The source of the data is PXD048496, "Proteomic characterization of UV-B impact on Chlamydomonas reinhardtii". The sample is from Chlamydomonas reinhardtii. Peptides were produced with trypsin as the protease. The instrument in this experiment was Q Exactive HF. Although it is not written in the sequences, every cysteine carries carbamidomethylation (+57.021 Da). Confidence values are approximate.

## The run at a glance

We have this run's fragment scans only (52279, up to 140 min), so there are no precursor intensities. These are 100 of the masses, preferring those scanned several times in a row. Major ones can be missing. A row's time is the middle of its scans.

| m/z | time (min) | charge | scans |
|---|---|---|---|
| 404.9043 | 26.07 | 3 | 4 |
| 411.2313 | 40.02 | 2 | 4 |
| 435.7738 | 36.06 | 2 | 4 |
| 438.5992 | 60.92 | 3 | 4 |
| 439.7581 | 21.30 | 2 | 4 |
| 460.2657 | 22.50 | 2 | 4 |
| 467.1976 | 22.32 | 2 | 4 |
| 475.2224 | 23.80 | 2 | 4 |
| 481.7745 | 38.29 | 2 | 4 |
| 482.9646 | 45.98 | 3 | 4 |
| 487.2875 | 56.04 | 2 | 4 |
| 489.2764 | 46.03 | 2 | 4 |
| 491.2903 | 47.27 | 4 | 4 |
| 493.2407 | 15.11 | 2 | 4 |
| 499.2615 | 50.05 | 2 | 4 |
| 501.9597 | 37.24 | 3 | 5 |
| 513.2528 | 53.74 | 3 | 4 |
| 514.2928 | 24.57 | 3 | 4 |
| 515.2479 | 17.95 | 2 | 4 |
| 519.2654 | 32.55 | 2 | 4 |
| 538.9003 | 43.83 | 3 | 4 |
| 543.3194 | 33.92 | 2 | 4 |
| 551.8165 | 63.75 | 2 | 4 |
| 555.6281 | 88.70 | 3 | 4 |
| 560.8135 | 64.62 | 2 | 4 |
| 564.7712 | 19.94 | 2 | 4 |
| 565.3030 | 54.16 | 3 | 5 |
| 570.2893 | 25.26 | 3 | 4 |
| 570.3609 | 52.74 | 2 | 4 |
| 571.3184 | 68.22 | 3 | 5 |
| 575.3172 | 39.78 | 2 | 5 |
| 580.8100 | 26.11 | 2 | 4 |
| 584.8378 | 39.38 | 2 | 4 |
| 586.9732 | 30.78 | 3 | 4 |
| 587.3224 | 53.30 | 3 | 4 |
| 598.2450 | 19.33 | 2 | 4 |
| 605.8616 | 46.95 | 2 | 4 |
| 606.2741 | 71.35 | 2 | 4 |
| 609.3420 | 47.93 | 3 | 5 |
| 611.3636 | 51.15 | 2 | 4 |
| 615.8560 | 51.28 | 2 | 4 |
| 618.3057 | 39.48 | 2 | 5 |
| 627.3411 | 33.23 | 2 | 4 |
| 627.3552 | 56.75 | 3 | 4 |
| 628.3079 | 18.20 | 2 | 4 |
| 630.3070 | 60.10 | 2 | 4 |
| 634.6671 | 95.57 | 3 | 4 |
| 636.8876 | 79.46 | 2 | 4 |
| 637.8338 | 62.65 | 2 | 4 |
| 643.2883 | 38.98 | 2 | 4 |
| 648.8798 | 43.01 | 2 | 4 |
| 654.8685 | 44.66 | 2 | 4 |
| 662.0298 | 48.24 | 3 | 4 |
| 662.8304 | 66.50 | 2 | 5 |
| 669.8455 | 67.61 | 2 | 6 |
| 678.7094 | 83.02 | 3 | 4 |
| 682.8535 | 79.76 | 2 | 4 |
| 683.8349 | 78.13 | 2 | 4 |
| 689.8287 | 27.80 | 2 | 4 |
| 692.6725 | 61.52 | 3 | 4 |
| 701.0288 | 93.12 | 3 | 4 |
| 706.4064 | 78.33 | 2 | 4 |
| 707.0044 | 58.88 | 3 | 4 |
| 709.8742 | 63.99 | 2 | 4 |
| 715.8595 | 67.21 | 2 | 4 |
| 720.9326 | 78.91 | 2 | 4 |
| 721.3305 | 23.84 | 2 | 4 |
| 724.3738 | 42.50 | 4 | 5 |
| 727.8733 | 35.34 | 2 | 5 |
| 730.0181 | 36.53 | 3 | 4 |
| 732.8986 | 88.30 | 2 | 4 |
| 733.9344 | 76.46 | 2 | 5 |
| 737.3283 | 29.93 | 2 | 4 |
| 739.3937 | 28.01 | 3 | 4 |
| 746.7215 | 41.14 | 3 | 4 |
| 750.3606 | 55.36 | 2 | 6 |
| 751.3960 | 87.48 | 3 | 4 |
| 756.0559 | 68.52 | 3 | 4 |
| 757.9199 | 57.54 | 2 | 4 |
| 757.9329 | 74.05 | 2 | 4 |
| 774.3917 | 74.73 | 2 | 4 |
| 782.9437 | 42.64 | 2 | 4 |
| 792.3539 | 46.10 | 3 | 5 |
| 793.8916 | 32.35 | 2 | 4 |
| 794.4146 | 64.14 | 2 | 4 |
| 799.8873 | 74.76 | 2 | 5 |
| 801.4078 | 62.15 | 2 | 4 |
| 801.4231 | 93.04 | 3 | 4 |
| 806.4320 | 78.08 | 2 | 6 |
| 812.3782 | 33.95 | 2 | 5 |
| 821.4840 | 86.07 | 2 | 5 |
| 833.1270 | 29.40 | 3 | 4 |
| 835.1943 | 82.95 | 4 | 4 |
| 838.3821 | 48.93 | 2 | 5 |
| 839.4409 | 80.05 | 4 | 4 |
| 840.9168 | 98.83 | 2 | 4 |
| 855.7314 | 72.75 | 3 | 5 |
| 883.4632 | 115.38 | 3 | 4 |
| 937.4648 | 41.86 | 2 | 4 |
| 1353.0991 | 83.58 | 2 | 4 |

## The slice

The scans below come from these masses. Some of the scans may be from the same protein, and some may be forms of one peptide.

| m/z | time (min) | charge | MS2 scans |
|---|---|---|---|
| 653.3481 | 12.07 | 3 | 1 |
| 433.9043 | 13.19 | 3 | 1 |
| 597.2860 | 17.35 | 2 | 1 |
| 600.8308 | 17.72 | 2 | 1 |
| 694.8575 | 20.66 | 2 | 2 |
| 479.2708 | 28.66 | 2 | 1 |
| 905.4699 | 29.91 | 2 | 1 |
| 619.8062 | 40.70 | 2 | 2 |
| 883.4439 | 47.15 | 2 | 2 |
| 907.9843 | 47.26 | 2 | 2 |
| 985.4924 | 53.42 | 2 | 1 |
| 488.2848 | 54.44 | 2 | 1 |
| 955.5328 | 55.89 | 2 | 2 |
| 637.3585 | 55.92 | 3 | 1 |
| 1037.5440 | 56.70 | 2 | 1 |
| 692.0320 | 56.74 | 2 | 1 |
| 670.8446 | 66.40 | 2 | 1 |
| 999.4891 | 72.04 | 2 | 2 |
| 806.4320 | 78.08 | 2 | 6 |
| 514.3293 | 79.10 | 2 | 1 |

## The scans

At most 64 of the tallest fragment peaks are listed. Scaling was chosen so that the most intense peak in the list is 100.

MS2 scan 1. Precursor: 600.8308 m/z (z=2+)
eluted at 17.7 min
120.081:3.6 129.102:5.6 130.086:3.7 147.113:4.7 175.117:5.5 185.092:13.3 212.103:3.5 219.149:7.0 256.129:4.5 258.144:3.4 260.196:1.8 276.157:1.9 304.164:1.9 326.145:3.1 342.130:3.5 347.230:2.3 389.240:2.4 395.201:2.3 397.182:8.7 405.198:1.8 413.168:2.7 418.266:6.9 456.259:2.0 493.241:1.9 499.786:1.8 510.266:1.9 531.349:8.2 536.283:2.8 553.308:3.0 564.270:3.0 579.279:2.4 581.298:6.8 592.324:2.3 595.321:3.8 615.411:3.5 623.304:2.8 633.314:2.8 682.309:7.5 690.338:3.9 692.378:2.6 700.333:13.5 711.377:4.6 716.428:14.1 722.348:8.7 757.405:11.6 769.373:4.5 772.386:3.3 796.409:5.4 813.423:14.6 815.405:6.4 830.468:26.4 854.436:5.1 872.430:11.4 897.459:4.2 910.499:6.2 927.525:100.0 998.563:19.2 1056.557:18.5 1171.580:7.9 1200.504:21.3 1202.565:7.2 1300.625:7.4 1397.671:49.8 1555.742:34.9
Candidate: TTAPNNAIASLK (confidence 0.99)
Protein: Uncharacterized protein (CHLRE_16g696000v5, A0A2K3CS95)
Peak labels: y1-H2O at 129.102, y1-NH3 at 130.086, y1 at 147.113, b2-H2O at 185.092, b3-H2O at 256.129, y2 at 260.196, internal PNN at 326.145, y3 at 347.230, internal APNN at 397.182, y4 at 418.266, y10(2+) at 499.786, internal PNNAI at 510.266, y5 at 531.349, prec-NH3(2+) at 592.324, y7 at 716.428, y8 at 830.468, b9 at 854.436, y9-NH3 at 910.499, y9 at 927.525, y10 at 998.563
Likely also present: FVGTPEDAAAAAEGRPSR [z=3] - y1 at 175.117, b3 at 304.164, y11 at 1056.557, y12 at 1171.580, y13 at 1300.625, y14 at 1397.671, y16 at 1555.742

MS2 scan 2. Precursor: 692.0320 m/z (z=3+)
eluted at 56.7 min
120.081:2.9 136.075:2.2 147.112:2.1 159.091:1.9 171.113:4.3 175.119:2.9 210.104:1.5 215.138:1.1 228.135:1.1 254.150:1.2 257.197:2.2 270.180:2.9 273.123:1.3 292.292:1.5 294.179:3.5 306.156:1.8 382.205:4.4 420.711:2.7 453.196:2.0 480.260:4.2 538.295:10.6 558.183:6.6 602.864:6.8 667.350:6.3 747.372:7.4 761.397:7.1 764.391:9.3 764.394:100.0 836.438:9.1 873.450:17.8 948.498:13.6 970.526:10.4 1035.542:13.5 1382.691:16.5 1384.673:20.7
Candidate: VAVPGVQTEGTSALPELYSR (confidence 0.90)
Protein: Uncharacterized protein (CHLRE_16g696000v5, A0A2K3CS95)
Peak labels: imm(Y) at 136.075, b2 at 171.113, y1 at 175.119, internal VQ at 228.135, internal VPG at 254.150, b3 at 270.180, internal PGVQ at 382.205, y4 at 538.295, y5 at 667.350, y6-NH3 at 747.372, y6 at 764.394, y8 at 948.498, y9 at 1035.542

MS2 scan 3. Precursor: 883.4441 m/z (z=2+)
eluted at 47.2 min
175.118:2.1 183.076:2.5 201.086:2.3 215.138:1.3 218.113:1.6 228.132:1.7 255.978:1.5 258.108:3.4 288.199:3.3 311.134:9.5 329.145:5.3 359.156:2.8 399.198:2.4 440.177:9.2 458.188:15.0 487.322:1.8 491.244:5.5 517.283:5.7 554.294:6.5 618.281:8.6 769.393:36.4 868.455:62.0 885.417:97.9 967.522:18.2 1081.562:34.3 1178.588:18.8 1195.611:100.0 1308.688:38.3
Candidate: [Formyl]-ATQEINNVVSQHELR (confidence 0.80)
Protein: ATP synthase subunit b, chloroplastic (atpF, Q8HTL5), if the peptide is right
Peak labels: y1 at 175.118, b2-H2O at 183.076, b2 at 201.086, internal IN at 228.132, internal QE at 258.108, y2 at 288.199, b3-H2O at 311.134, b3 at 329.145, internal TQE at 359.156, b4-H2O at 440.177, b4 at 458.188, y4 at 554.294, y6 at 769.393, y7 at 868.455, y8 at 967.522, y9 at 1081.562, y10-NH3 at 1178.588, y10 at 1195.611, y11 at 1308.688

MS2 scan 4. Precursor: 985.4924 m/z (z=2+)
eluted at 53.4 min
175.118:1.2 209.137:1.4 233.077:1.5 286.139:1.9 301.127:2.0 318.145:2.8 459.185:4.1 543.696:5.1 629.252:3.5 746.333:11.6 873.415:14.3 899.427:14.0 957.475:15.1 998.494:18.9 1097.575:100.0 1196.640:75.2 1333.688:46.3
Candidate: GLDSTYHVVVNNFYVSR (confidence 0.90)
Protein: ATP synthase subunit b, chloroplastic (atpF, Q8HTL5)
Peak labels: y1 at 175.118, b3 at 286.139, internal YH at 301.127, b8 at 873.415, y7 at 899.427, y8 at 998.494, y9 at 1097.575, y10 at 1196.640, y11 at 1333.688

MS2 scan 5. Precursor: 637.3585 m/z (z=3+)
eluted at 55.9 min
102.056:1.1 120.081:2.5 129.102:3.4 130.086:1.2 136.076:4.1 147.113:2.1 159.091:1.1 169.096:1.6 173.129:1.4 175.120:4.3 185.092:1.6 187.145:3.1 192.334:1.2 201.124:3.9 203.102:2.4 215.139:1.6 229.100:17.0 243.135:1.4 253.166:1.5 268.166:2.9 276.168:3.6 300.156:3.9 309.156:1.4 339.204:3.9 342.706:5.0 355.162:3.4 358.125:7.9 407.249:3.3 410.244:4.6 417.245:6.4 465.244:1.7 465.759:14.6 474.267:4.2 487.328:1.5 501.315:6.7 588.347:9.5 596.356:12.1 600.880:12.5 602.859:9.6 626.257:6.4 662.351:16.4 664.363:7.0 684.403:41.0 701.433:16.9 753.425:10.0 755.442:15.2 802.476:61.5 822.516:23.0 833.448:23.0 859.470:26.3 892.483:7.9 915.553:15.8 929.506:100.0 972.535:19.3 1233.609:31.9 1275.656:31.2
Candidate: TTLSAPLSLEAAAPAVAAQK (confidence 0.90)
Protein: Uncharacterized protein (CHLRE_16g696000v5, A0A2K3CS95)
Peak labels: imm(E) at 102.056, y1-H2O at 129.102, y1-NH3 at 130.086, y1 at 147.113, b2-H2O at 185.092, b2 at 203.102, y7(2+) at 342.706, y4 at 417.245, b7 at 684.403, b8-H2O at 753.425, y8 at 755.442

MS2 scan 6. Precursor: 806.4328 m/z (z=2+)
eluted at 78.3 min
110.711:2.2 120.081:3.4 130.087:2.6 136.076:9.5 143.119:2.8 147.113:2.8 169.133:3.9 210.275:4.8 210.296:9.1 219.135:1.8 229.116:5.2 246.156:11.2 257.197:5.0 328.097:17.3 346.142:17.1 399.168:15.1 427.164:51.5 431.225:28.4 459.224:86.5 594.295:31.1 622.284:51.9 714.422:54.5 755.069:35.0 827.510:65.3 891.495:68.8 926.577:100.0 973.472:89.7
Candidate: [Gln->pyro-Glu]-QAYLYVINKIM[Oxidation]TR (confidence 0.90)
Protein: ATP synthase subunit b, chloroplastic (atpF, Q8HTL5)
Peak labels: imm(Y) at 136.076, b3 at 346.142, b4 at 459.224, a5 at 594.295, b5 at 622.284, y6-CH4SO at 714.422, y7-CH4SO at 827.510, y7 at 891.495, y8-CH4SO at 926.577

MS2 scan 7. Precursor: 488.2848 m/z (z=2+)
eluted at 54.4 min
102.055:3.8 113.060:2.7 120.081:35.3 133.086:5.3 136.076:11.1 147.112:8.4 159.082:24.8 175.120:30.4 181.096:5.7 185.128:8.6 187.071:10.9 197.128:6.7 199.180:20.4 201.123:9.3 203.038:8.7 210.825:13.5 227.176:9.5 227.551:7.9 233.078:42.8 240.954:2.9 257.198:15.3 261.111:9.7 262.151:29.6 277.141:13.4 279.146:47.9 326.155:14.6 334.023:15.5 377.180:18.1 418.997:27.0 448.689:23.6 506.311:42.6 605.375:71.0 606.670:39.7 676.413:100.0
Candidate: GELAVLFAR (confidence 0.98)
Protein: Raptor N-terminal CASPase-like domain-containing protein (CHLRE_08g371957v5, A0A2K3DHD1)
Peak labels: imm(E) at 102.055, imm(F) at 120.081, y1 at 175.120, b2 at 187.071, y4 at 506.311, y5 at 605.375, y6 at 676.413

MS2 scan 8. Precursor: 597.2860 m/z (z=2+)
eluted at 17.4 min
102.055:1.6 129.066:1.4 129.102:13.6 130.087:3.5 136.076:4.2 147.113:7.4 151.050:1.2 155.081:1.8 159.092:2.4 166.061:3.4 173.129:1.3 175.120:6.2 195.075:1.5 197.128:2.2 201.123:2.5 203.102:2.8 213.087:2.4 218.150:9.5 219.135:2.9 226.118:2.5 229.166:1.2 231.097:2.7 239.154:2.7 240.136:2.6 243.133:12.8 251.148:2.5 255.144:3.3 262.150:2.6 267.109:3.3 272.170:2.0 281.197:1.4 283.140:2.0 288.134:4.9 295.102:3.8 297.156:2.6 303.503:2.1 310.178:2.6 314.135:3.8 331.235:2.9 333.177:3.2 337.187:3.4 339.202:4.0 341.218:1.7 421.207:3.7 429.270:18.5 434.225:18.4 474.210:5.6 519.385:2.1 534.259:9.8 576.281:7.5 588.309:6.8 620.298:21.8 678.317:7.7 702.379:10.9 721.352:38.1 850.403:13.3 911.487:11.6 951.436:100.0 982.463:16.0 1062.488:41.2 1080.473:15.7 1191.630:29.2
Candidate: LETETWTDAK (confidence 0.99)
Protein: Uncharacterized protein (CHLRE_16g696000v5, A0A2K3CS95)
Peak labels: imm(E) at 102.055, y1-H2O at 129.102, y1-NH3 at 130.087, y1 at 147.113, imm(W) at 159.092, y2-NH3 at 201.123, internal ET-CO at 203.102, internal ET-H2O at 213.087, y2 at 218.150, internal ET at 231.097, b2 at 243.133, internal TW at 288.134, y3 at 333.177, y4 at 434.225, y5 at 620.298, y6 at 721.352, y8 at 951.436, y9 at 1080.473

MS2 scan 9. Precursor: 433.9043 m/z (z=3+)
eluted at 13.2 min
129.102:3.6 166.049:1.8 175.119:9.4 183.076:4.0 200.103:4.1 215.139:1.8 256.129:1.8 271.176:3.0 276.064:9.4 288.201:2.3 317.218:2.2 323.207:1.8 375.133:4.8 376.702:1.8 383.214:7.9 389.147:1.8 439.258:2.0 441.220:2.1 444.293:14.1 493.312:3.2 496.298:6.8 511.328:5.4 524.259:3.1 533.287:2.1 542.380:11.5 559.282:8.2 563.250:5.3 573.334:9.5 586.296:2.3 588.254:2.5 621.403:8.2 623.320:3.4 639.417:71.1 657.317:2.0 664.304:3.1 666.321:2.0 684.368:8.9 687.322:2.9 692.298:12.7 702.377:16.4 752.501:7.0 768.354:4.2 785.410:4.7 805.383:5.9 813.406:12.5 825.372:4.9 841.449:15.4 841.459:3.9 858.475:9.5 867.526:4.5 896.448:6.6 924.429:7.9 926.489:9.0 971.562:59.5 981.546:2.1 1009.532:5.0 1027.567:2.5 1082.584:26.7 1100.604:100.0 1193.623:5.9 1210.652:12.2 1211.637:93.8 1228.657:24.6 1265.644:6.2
Candidate: AQEIREEGVLR (confidence 0.99)
Protein: ATP synthase subunit b, chloroplastic (atpF, Q8HTL5)
Peak labels: y1 at 175.119, b2-NH3 at 183.076, b2 at 200.103, y2-NH3 at 271.176, y2 at 288.201, y4 at 444.293, y5 at 573.334, y6-H2O at 684.368, y6 at 702.377, y7-NH3 at 841.449, y7 at 858.475, y8 at 971.562, y9-H2O at 1082.584, y9 at 1100.604, y10-H2O at 1210.652, y10-NH3 at 1211.637, y10 at 1228.657

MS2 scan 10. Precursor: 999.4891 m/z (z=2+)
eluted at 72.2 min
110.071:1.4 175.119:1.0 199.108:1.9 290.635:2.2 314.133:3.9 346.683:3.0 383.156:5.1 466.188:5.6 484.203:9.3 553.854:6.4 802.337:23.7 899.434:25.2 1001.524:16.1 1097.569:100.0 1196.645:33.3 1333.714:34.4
Candidate: [Formyl]-GLDSTYHVVVNNFYVSR (confidence 0.40)
Protein: ATP synthase subunit b, chloroplastic (atpF, Q8HTL5), if the peptide is right
Peak labels: imm(H) at 110.071, y1 at 175.119, b2 at 199.108, b3 at 314.133, b4-H2O at 383.156, b5-H2O at 484.203, b7 at 802.337, y7 at 899.434, y9 at 1097.569, y10 at 1196.645, y11 at 1333.714

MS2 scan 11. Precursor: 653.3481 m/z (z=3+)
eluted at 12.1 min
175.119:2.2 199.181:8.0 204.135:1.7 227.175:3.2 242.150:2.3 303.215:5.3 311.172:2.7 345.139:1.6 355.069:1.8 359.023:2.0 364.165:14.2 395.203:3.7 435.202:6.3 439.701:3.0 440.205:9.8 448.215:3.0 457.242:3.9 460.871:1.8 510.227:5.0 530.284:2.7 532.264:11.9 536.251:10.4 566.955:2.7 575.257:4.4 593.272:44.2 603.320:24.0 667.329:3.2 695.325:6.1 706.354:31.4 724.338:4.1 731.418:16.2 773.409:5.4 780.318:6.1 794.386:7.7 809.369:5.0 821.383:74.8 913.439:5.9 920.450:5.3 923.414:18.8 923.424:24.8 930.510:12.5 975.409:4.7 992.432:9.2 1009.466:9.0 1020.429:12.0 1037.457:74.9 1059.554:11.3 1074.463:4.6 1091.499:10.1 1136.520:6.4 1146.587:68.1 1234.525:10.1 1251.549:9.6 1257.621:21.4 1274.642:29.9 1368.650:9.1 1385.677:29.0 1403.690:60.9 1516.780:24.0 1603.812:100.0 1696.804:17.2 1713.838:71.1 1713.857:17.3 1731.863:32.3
Candidate: ILQSIEQSEQAKGNEKR (confidence 0.99)
Protein: 14-3-3-like protein (erb14, Q7X7A7)
Peak labels: y1 at 175.119, a2 at 199.181, b2 at 227.175, internal LQ at 242.150, y2 at 303.215, internal EQS at 345.139, y8-NH3(2+) at 457.242, y9(2+) at 530.284, y5 at 603.320, y6 at 731.418, y8 at 930.510, y9 at 1059.554, y10 at 1146.587, y11-NH3 at 1257.621, y11 at 1274.642, y12-H2O at 1385.677, y12 at 1403.690, y13 at 1516.780, y14 at 1603.812, y15-H2O at 1713.857, y15 at 1731.863

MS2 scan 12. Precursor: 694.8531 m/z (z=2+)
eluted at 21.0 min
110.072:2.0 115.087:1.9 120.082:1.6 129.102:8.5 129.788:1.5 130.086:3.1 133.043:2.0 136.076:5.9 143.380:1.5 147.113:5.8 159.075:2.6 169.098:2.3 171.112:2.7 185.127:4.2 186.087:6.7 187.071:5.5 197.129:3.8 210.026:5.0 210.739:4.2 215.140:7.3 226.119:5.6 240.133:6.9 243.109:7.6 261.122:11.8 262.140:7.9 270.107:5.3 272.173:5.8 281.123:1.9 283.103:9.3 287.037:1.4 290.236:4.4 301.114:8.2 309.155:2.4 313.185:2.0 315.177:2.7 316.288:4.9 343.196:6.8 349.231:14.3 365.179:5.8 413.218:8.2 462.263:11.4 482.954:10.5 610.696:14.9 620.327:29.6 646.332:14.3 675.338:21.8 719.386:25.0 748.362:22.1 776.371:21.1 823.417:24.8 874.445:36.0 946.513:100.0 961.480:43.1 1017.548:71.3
Candidate: ADGQAGGLVSASLDK (confidence 0.99)
Protein: Phospholipase A-2-activating protein (CHLRE_09g389912v5, A0A2K3DE20)
Peak labels: y1-H2O at 129.102, y1-NH3 at 130.086, y1 at 147.113, a2 at 159.075, internal GL at 171.112, internal GQ at 186.087, b2 at 187.071, y2 at 262.140, internal DGQ at 301.114, y4 at 462.263, y6 at 620.327, y7 at 719.386, y10 at 946.513, y11 at 1017.548

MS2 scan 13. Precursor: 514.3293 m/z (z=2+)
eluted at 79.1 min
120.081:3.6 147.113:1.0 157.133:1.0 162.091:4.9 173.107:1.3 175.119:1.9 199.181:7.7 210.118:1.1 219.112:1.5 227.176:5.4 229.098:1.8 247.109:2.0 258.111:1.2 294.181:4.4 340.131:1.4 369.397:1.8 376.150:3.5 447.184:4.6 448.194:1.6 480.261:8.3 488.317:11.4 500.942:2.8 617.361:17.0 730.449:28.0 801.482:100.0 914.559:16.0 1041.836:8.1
Candidate: LLALESLLR (confidence 0.99)
Protein: Uncharacterized protein (CHLRE_16g696000v5, A0A2K3CS95)
Peak labels: y1 at 175.119, a2 at 199.181, b2 at 227.176, y4 at 488.317, y5 at 617.361, y6 at 730.449, y7 at 801.482, y8 at 914.559

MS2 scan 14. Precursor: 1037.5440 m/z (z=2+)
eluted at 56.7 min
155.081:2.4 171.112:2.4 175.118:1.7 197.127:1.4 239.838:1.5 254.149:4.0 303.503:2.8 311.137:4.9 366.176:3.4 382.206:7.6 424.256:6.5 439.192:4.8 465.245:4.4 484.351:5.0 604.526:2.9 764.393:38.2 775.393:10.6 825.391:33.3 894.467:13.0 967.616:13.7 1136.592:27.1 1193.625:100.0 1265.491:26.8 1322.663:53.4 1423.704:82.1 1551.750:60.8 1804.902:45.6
Same neutral mass as scan 2, in a different charge state and at about the same time. The peaks in common include scan 2's b2, y1 and y6.
Candidate: VAVPGVQTEGTSALPELYSR (confidence 0.99)
Protein: Uncharacterized protein (CHLRE_16g696000v5, A0A2K3CS95)
Peak labels: internal PG at 155.081, b2 at 171.112, y1 at 175.118, internal VP at 197.127, internal VPG at 254.149, internal PGVQ at 382.206, b5 at 424.256, y6 at 764.393, y10 at 1136.592, y11 at 1193.625, y12 at 1322.663, y13 at 1423.704, y14 at 1551.750, y17 at 1804.902

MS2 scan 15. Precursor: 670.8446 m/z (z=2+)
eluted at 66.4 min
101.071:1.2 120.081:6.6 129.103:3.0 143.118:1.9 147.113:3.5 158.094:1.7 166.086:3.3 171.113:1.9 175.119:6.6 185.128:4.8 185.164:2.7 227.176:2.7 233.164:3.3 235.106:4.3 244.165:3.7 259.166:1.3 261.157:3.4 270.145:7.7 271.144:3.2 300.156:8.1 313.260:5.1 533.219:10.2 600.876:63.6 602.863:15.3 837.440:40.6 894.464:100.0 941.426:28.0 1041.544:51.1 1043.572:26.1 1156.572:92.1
Candidate: LADFGSSDLFLR (confidence 0.90)
Protein: S1 motif domain-containing protein (CHLRE_09g403182v5, A0A2K3DF59)
Peak labels: imm(F) at 120.081, y1-NH3 at 158.094, y1 at 175.119, b2 at 185.128, b3 at 300.156, y7 at 837.440, y8 at 894.464, y9 at 1041.544, y10 at 1156.572

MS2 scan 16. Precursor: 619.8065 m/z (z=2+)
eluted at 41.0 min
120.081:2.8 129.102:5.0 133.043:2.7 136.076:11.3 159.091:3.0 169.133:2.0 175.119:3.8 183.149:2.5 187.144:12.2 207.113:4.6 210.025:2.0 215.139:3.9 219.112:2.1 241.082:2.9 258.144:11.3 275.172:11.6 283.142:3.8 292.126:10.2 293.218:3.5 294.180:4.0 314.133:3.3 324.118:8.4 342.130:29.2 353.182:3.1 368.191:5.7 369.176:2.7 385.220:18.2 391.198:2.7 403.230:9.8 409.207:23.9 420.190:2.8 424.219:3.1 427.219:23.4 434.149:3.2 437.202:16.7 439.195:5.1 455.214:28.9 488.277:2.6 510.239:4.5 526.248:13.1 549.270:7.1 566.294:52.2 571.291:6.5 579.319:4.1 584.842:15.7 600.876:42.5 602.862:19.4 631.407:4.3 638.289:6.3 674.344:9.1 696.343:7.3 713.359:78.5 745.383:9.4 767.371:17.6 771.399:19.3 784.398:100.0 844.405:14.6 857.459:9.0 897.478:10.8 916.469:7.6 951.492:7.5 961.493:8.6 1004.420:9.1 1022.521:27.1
Candidate: [Gln->pyro-Glu]-QETLAFYQQK (confidence 0.99)
Protein: ATP synthase subunit b, chloroplastic (atpF, Q8HTL5)
Peak labels: imm(F) at 120.081, y1-H2O at 129.102, imm(Y) at 136.076, internal TL-CO at 187.144, internal TL at 215.139, internal AF at 219.112, b2 at 241.082, y2-NH3 at 258.144, y2 at 275.172, a3 at 314.133, b3-H2O at 324.118, b3 at 342.130, y3-H2O at 385.220, y3 at 403.230, internal YQQ at 420.190, a4 at 427.219, b4-H2O at 437.202, internal FYQ at 439.195, b4 at 455.214, b5 at 526.248, y4-NH3 at 549.270, y4 at 566.294, y5 at 713.359, y6-NH3 at 767.371, y6 at 784.398, y7 at 897.478

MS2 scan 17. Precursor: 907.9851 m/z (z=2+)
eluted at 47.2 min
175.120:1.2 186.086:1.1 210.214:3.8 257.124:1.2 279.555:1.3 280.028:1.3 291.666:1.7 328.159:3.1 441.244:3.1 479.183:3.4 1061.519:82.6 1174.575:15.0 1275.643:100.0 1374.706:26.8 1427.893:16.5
Candidate: GQAALVTLGGATTEAGELR (confidence 0.90)
Protein: Uncharacterized protein (CHLRE_16g696000v5, A0A2K3CS95)
Peak labels: y1 at 175.120, b2 at 186.086, b3 at 257.124, b4 at 328.159, b5 at 441.244, y11 at 1061.519, y13 at 1275.643, y14 at 1374.706

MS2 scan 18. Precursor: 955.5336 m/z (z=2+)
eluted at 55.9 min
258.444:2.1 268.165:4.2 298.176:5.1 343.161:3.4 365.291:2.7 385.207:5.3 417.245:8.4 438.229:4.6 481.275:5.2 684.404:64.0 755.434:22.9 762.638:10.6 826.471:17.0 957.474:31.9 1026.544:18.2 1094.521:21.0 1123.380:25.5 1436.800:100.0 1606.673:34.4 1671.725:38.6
The same neutral mass as scan 5, in a different charge state and at about the same time. Recurring here: scan 5's b7, y4 and y8.
Candidate: TTLSAPLSLEAAAPAVAAQK (confidence 0.90)
Protein: Uncharacterized protein (CHLRE_16g696000v5, A0A2K3CS95)
Peak labels: internal PAV at 268.165, b3-H2O at 298.176, internal EAAA at 343.161, b4-H2O at 385.207, y4 at 417.245, b7 at 684.404, y8 at 755.434, y9 at 826.471, y11 at 1026.544, y15 at 1436.800

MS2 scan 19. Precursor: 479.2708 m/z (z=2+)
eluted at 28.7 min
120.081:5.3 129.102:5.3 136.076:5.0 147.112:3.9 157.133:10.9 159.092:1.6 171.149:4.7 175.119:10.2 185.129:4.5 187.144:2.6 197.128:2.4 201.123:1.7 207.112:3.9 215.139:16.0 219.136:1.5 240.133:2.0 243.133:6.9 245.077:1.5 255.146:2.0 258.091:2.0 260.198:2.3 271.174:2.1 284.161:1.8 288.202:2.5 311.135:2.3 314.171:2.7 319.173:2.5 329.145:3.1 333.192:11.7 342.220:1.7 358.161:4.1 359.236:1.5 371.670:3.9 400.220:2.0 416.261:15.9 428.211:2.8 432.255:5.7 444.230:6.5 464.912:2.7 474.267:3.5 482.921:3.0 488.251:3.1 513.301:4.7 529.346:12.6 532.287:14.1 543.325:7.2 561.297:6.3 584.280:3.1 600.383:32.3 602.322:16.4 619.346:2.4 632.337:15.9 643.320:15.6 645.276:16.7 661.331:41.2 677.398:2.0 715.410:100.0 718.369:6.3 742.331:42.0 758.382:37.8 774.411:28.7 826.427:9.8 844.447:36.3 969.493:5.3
Candidate: LEDALGALR (confidence 0.99)
Protein: Uncharacterized protein (CHLRE_16g696000v5, A0A2K3CS95)
Peak labels: y1 at 175.119, a2 at 215.139, b2 at 243.133, y2-NH3 at 271.174, y2 at 288.202, b3 at 358.161, y3 at 359.236, y4 at 416.261, y5 at 529.346, y6 at 600.383, y7 at 715.410, y8 at 844.447

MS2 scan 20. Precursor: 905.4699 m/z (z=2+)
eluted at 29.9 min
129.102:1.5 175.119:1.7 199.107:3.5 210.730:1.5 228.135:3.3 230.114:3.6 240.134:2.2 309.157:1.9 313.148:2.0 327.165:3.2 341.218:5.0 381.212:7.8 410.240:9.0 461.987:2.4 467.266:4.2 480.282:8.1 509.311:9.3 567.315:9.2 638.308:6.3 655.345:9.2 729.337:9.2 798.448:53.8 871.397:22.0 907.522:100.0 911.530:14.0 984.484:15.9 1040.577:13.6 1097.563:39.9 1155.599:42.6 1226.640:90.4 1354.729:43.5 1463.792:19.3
Candidate: [Formyl]-VAQEKADELPTTNPIR (confidence 0.80)
Protein: 14-3-3-like protein (erb14, Q7X7A7), if the peptide is right
Peak labels: y1 at 175.119, b2 at 199.107, b3-H2O at 309.157, internal TNP at 313.148, b3 at 327.165, b6-NH3 at 638.308, b6 at 655.345, y7 at 798.448, y8 at 911.530, y9 at 1040.577, y10 at 1155.599, y11 at 1226.640, y12 at 1354.729

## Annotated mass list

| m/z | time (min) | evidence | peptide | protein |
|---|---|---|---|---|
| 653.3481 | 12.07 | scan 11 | ILQSIEQSEQAKGNEKR | erb14 |
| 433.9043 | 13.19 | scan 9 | AQEIREEGVLR | atpF |
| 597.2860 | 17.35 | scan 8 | LETETWTDAK | Uncharacterized protein (A0A2K3CS95) |
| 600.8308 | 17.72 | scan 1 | TTAPNNAIASLK | Uncharacterized protein (A0A2K3CS95) |
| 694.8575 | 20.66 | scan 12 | ADGQAGGLVSASLDK | Phospholipase A-2-activating protein (A0A2K3DE20) |
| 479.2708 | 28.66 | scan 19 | LEDALGALR | Uncharacterized protein (A0A2K3CS95) |
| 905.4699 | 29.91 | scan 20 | [Formyl]-VAQEKADELPTTNPIR (uncertain) | erb14, if the peptide is right |
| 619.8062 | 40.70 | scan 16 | [Gln->pyro-Glu]-QETLAFYQQK | atpF |
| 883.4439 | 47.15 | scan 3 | [Formyl]-ATQEINNVVSQHELR (uncertain) | atpF, if the peptide is right |
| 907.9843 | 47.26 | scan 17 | GQAALVTLGGATTEAGELR | Uncharacterized protein (A0A2K3CS95) |
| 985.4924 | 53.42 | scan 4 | GLDSTYHVVVNNFYVSR | atpF |
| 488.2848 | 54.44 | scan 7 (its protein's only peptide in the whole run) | GELAVLFAR | Raptor N-terminal CASPase-like domain-containing protein (A0A2K3DHD1) (rests on one peptide) |
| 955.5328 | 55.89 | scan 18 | TTLSAPLSLEAAAPAVAAQK | Uncharacterized protein (A0A2K3CS95) |
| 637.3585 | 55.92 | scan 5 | TTLSAPLSLEAAAPAVAAQK | Uncharacterized protein (A0A2K3CS95) |
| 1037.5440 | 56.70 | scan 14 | VAVPGVQTEGTSALPELYSR | Uncharacterized protein (A0A2K3CS95) |
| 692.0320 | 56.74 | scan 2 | VAVPGVQTEGTSALPELYSR | Uncharacterized protein (A0A2K3CS95) |
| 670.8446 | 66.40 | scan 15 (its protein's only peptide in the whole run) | LADFGSSDLFLR | S1 motif domain-containing protein (A0A2K3DF59) (rests on one peptide) |
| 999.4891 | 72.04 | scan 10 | [Formyl]-GLDSTYHVVVNNFYVSR (only a guess) | atpF, if the peptide is right |
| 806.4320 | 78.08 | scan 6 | [Gln->pyro-Glu]-QAYLYVINKIM[Oxidation]TR | atpF |
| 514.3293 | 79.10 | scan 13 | LLALESLLR | Uncharacterized protein (A0A2K3CS95) |

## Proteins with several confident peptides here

- Scans 1, 2, 5, 8, 13, 14, 17, 18 and 19: 7 peptides of Uncharacterized protein (CHLRE_16g696000v5, A0A2K3CS95). These scans cover residues 171-182, 249-268, 558-566, 641-649, 888-897, 1068-1086 and 1252-1271 of its 1493 residues.
- Scans 4, 6, 9 and 16: 4 peptides of ATP synthase subunit b, chloroplastic (atpF, Q8HTL5). These scans cover residues 88-98, 122-131, 135-147 and 155-171 of its 175 residues. Scans 3 and 10 may belong here too.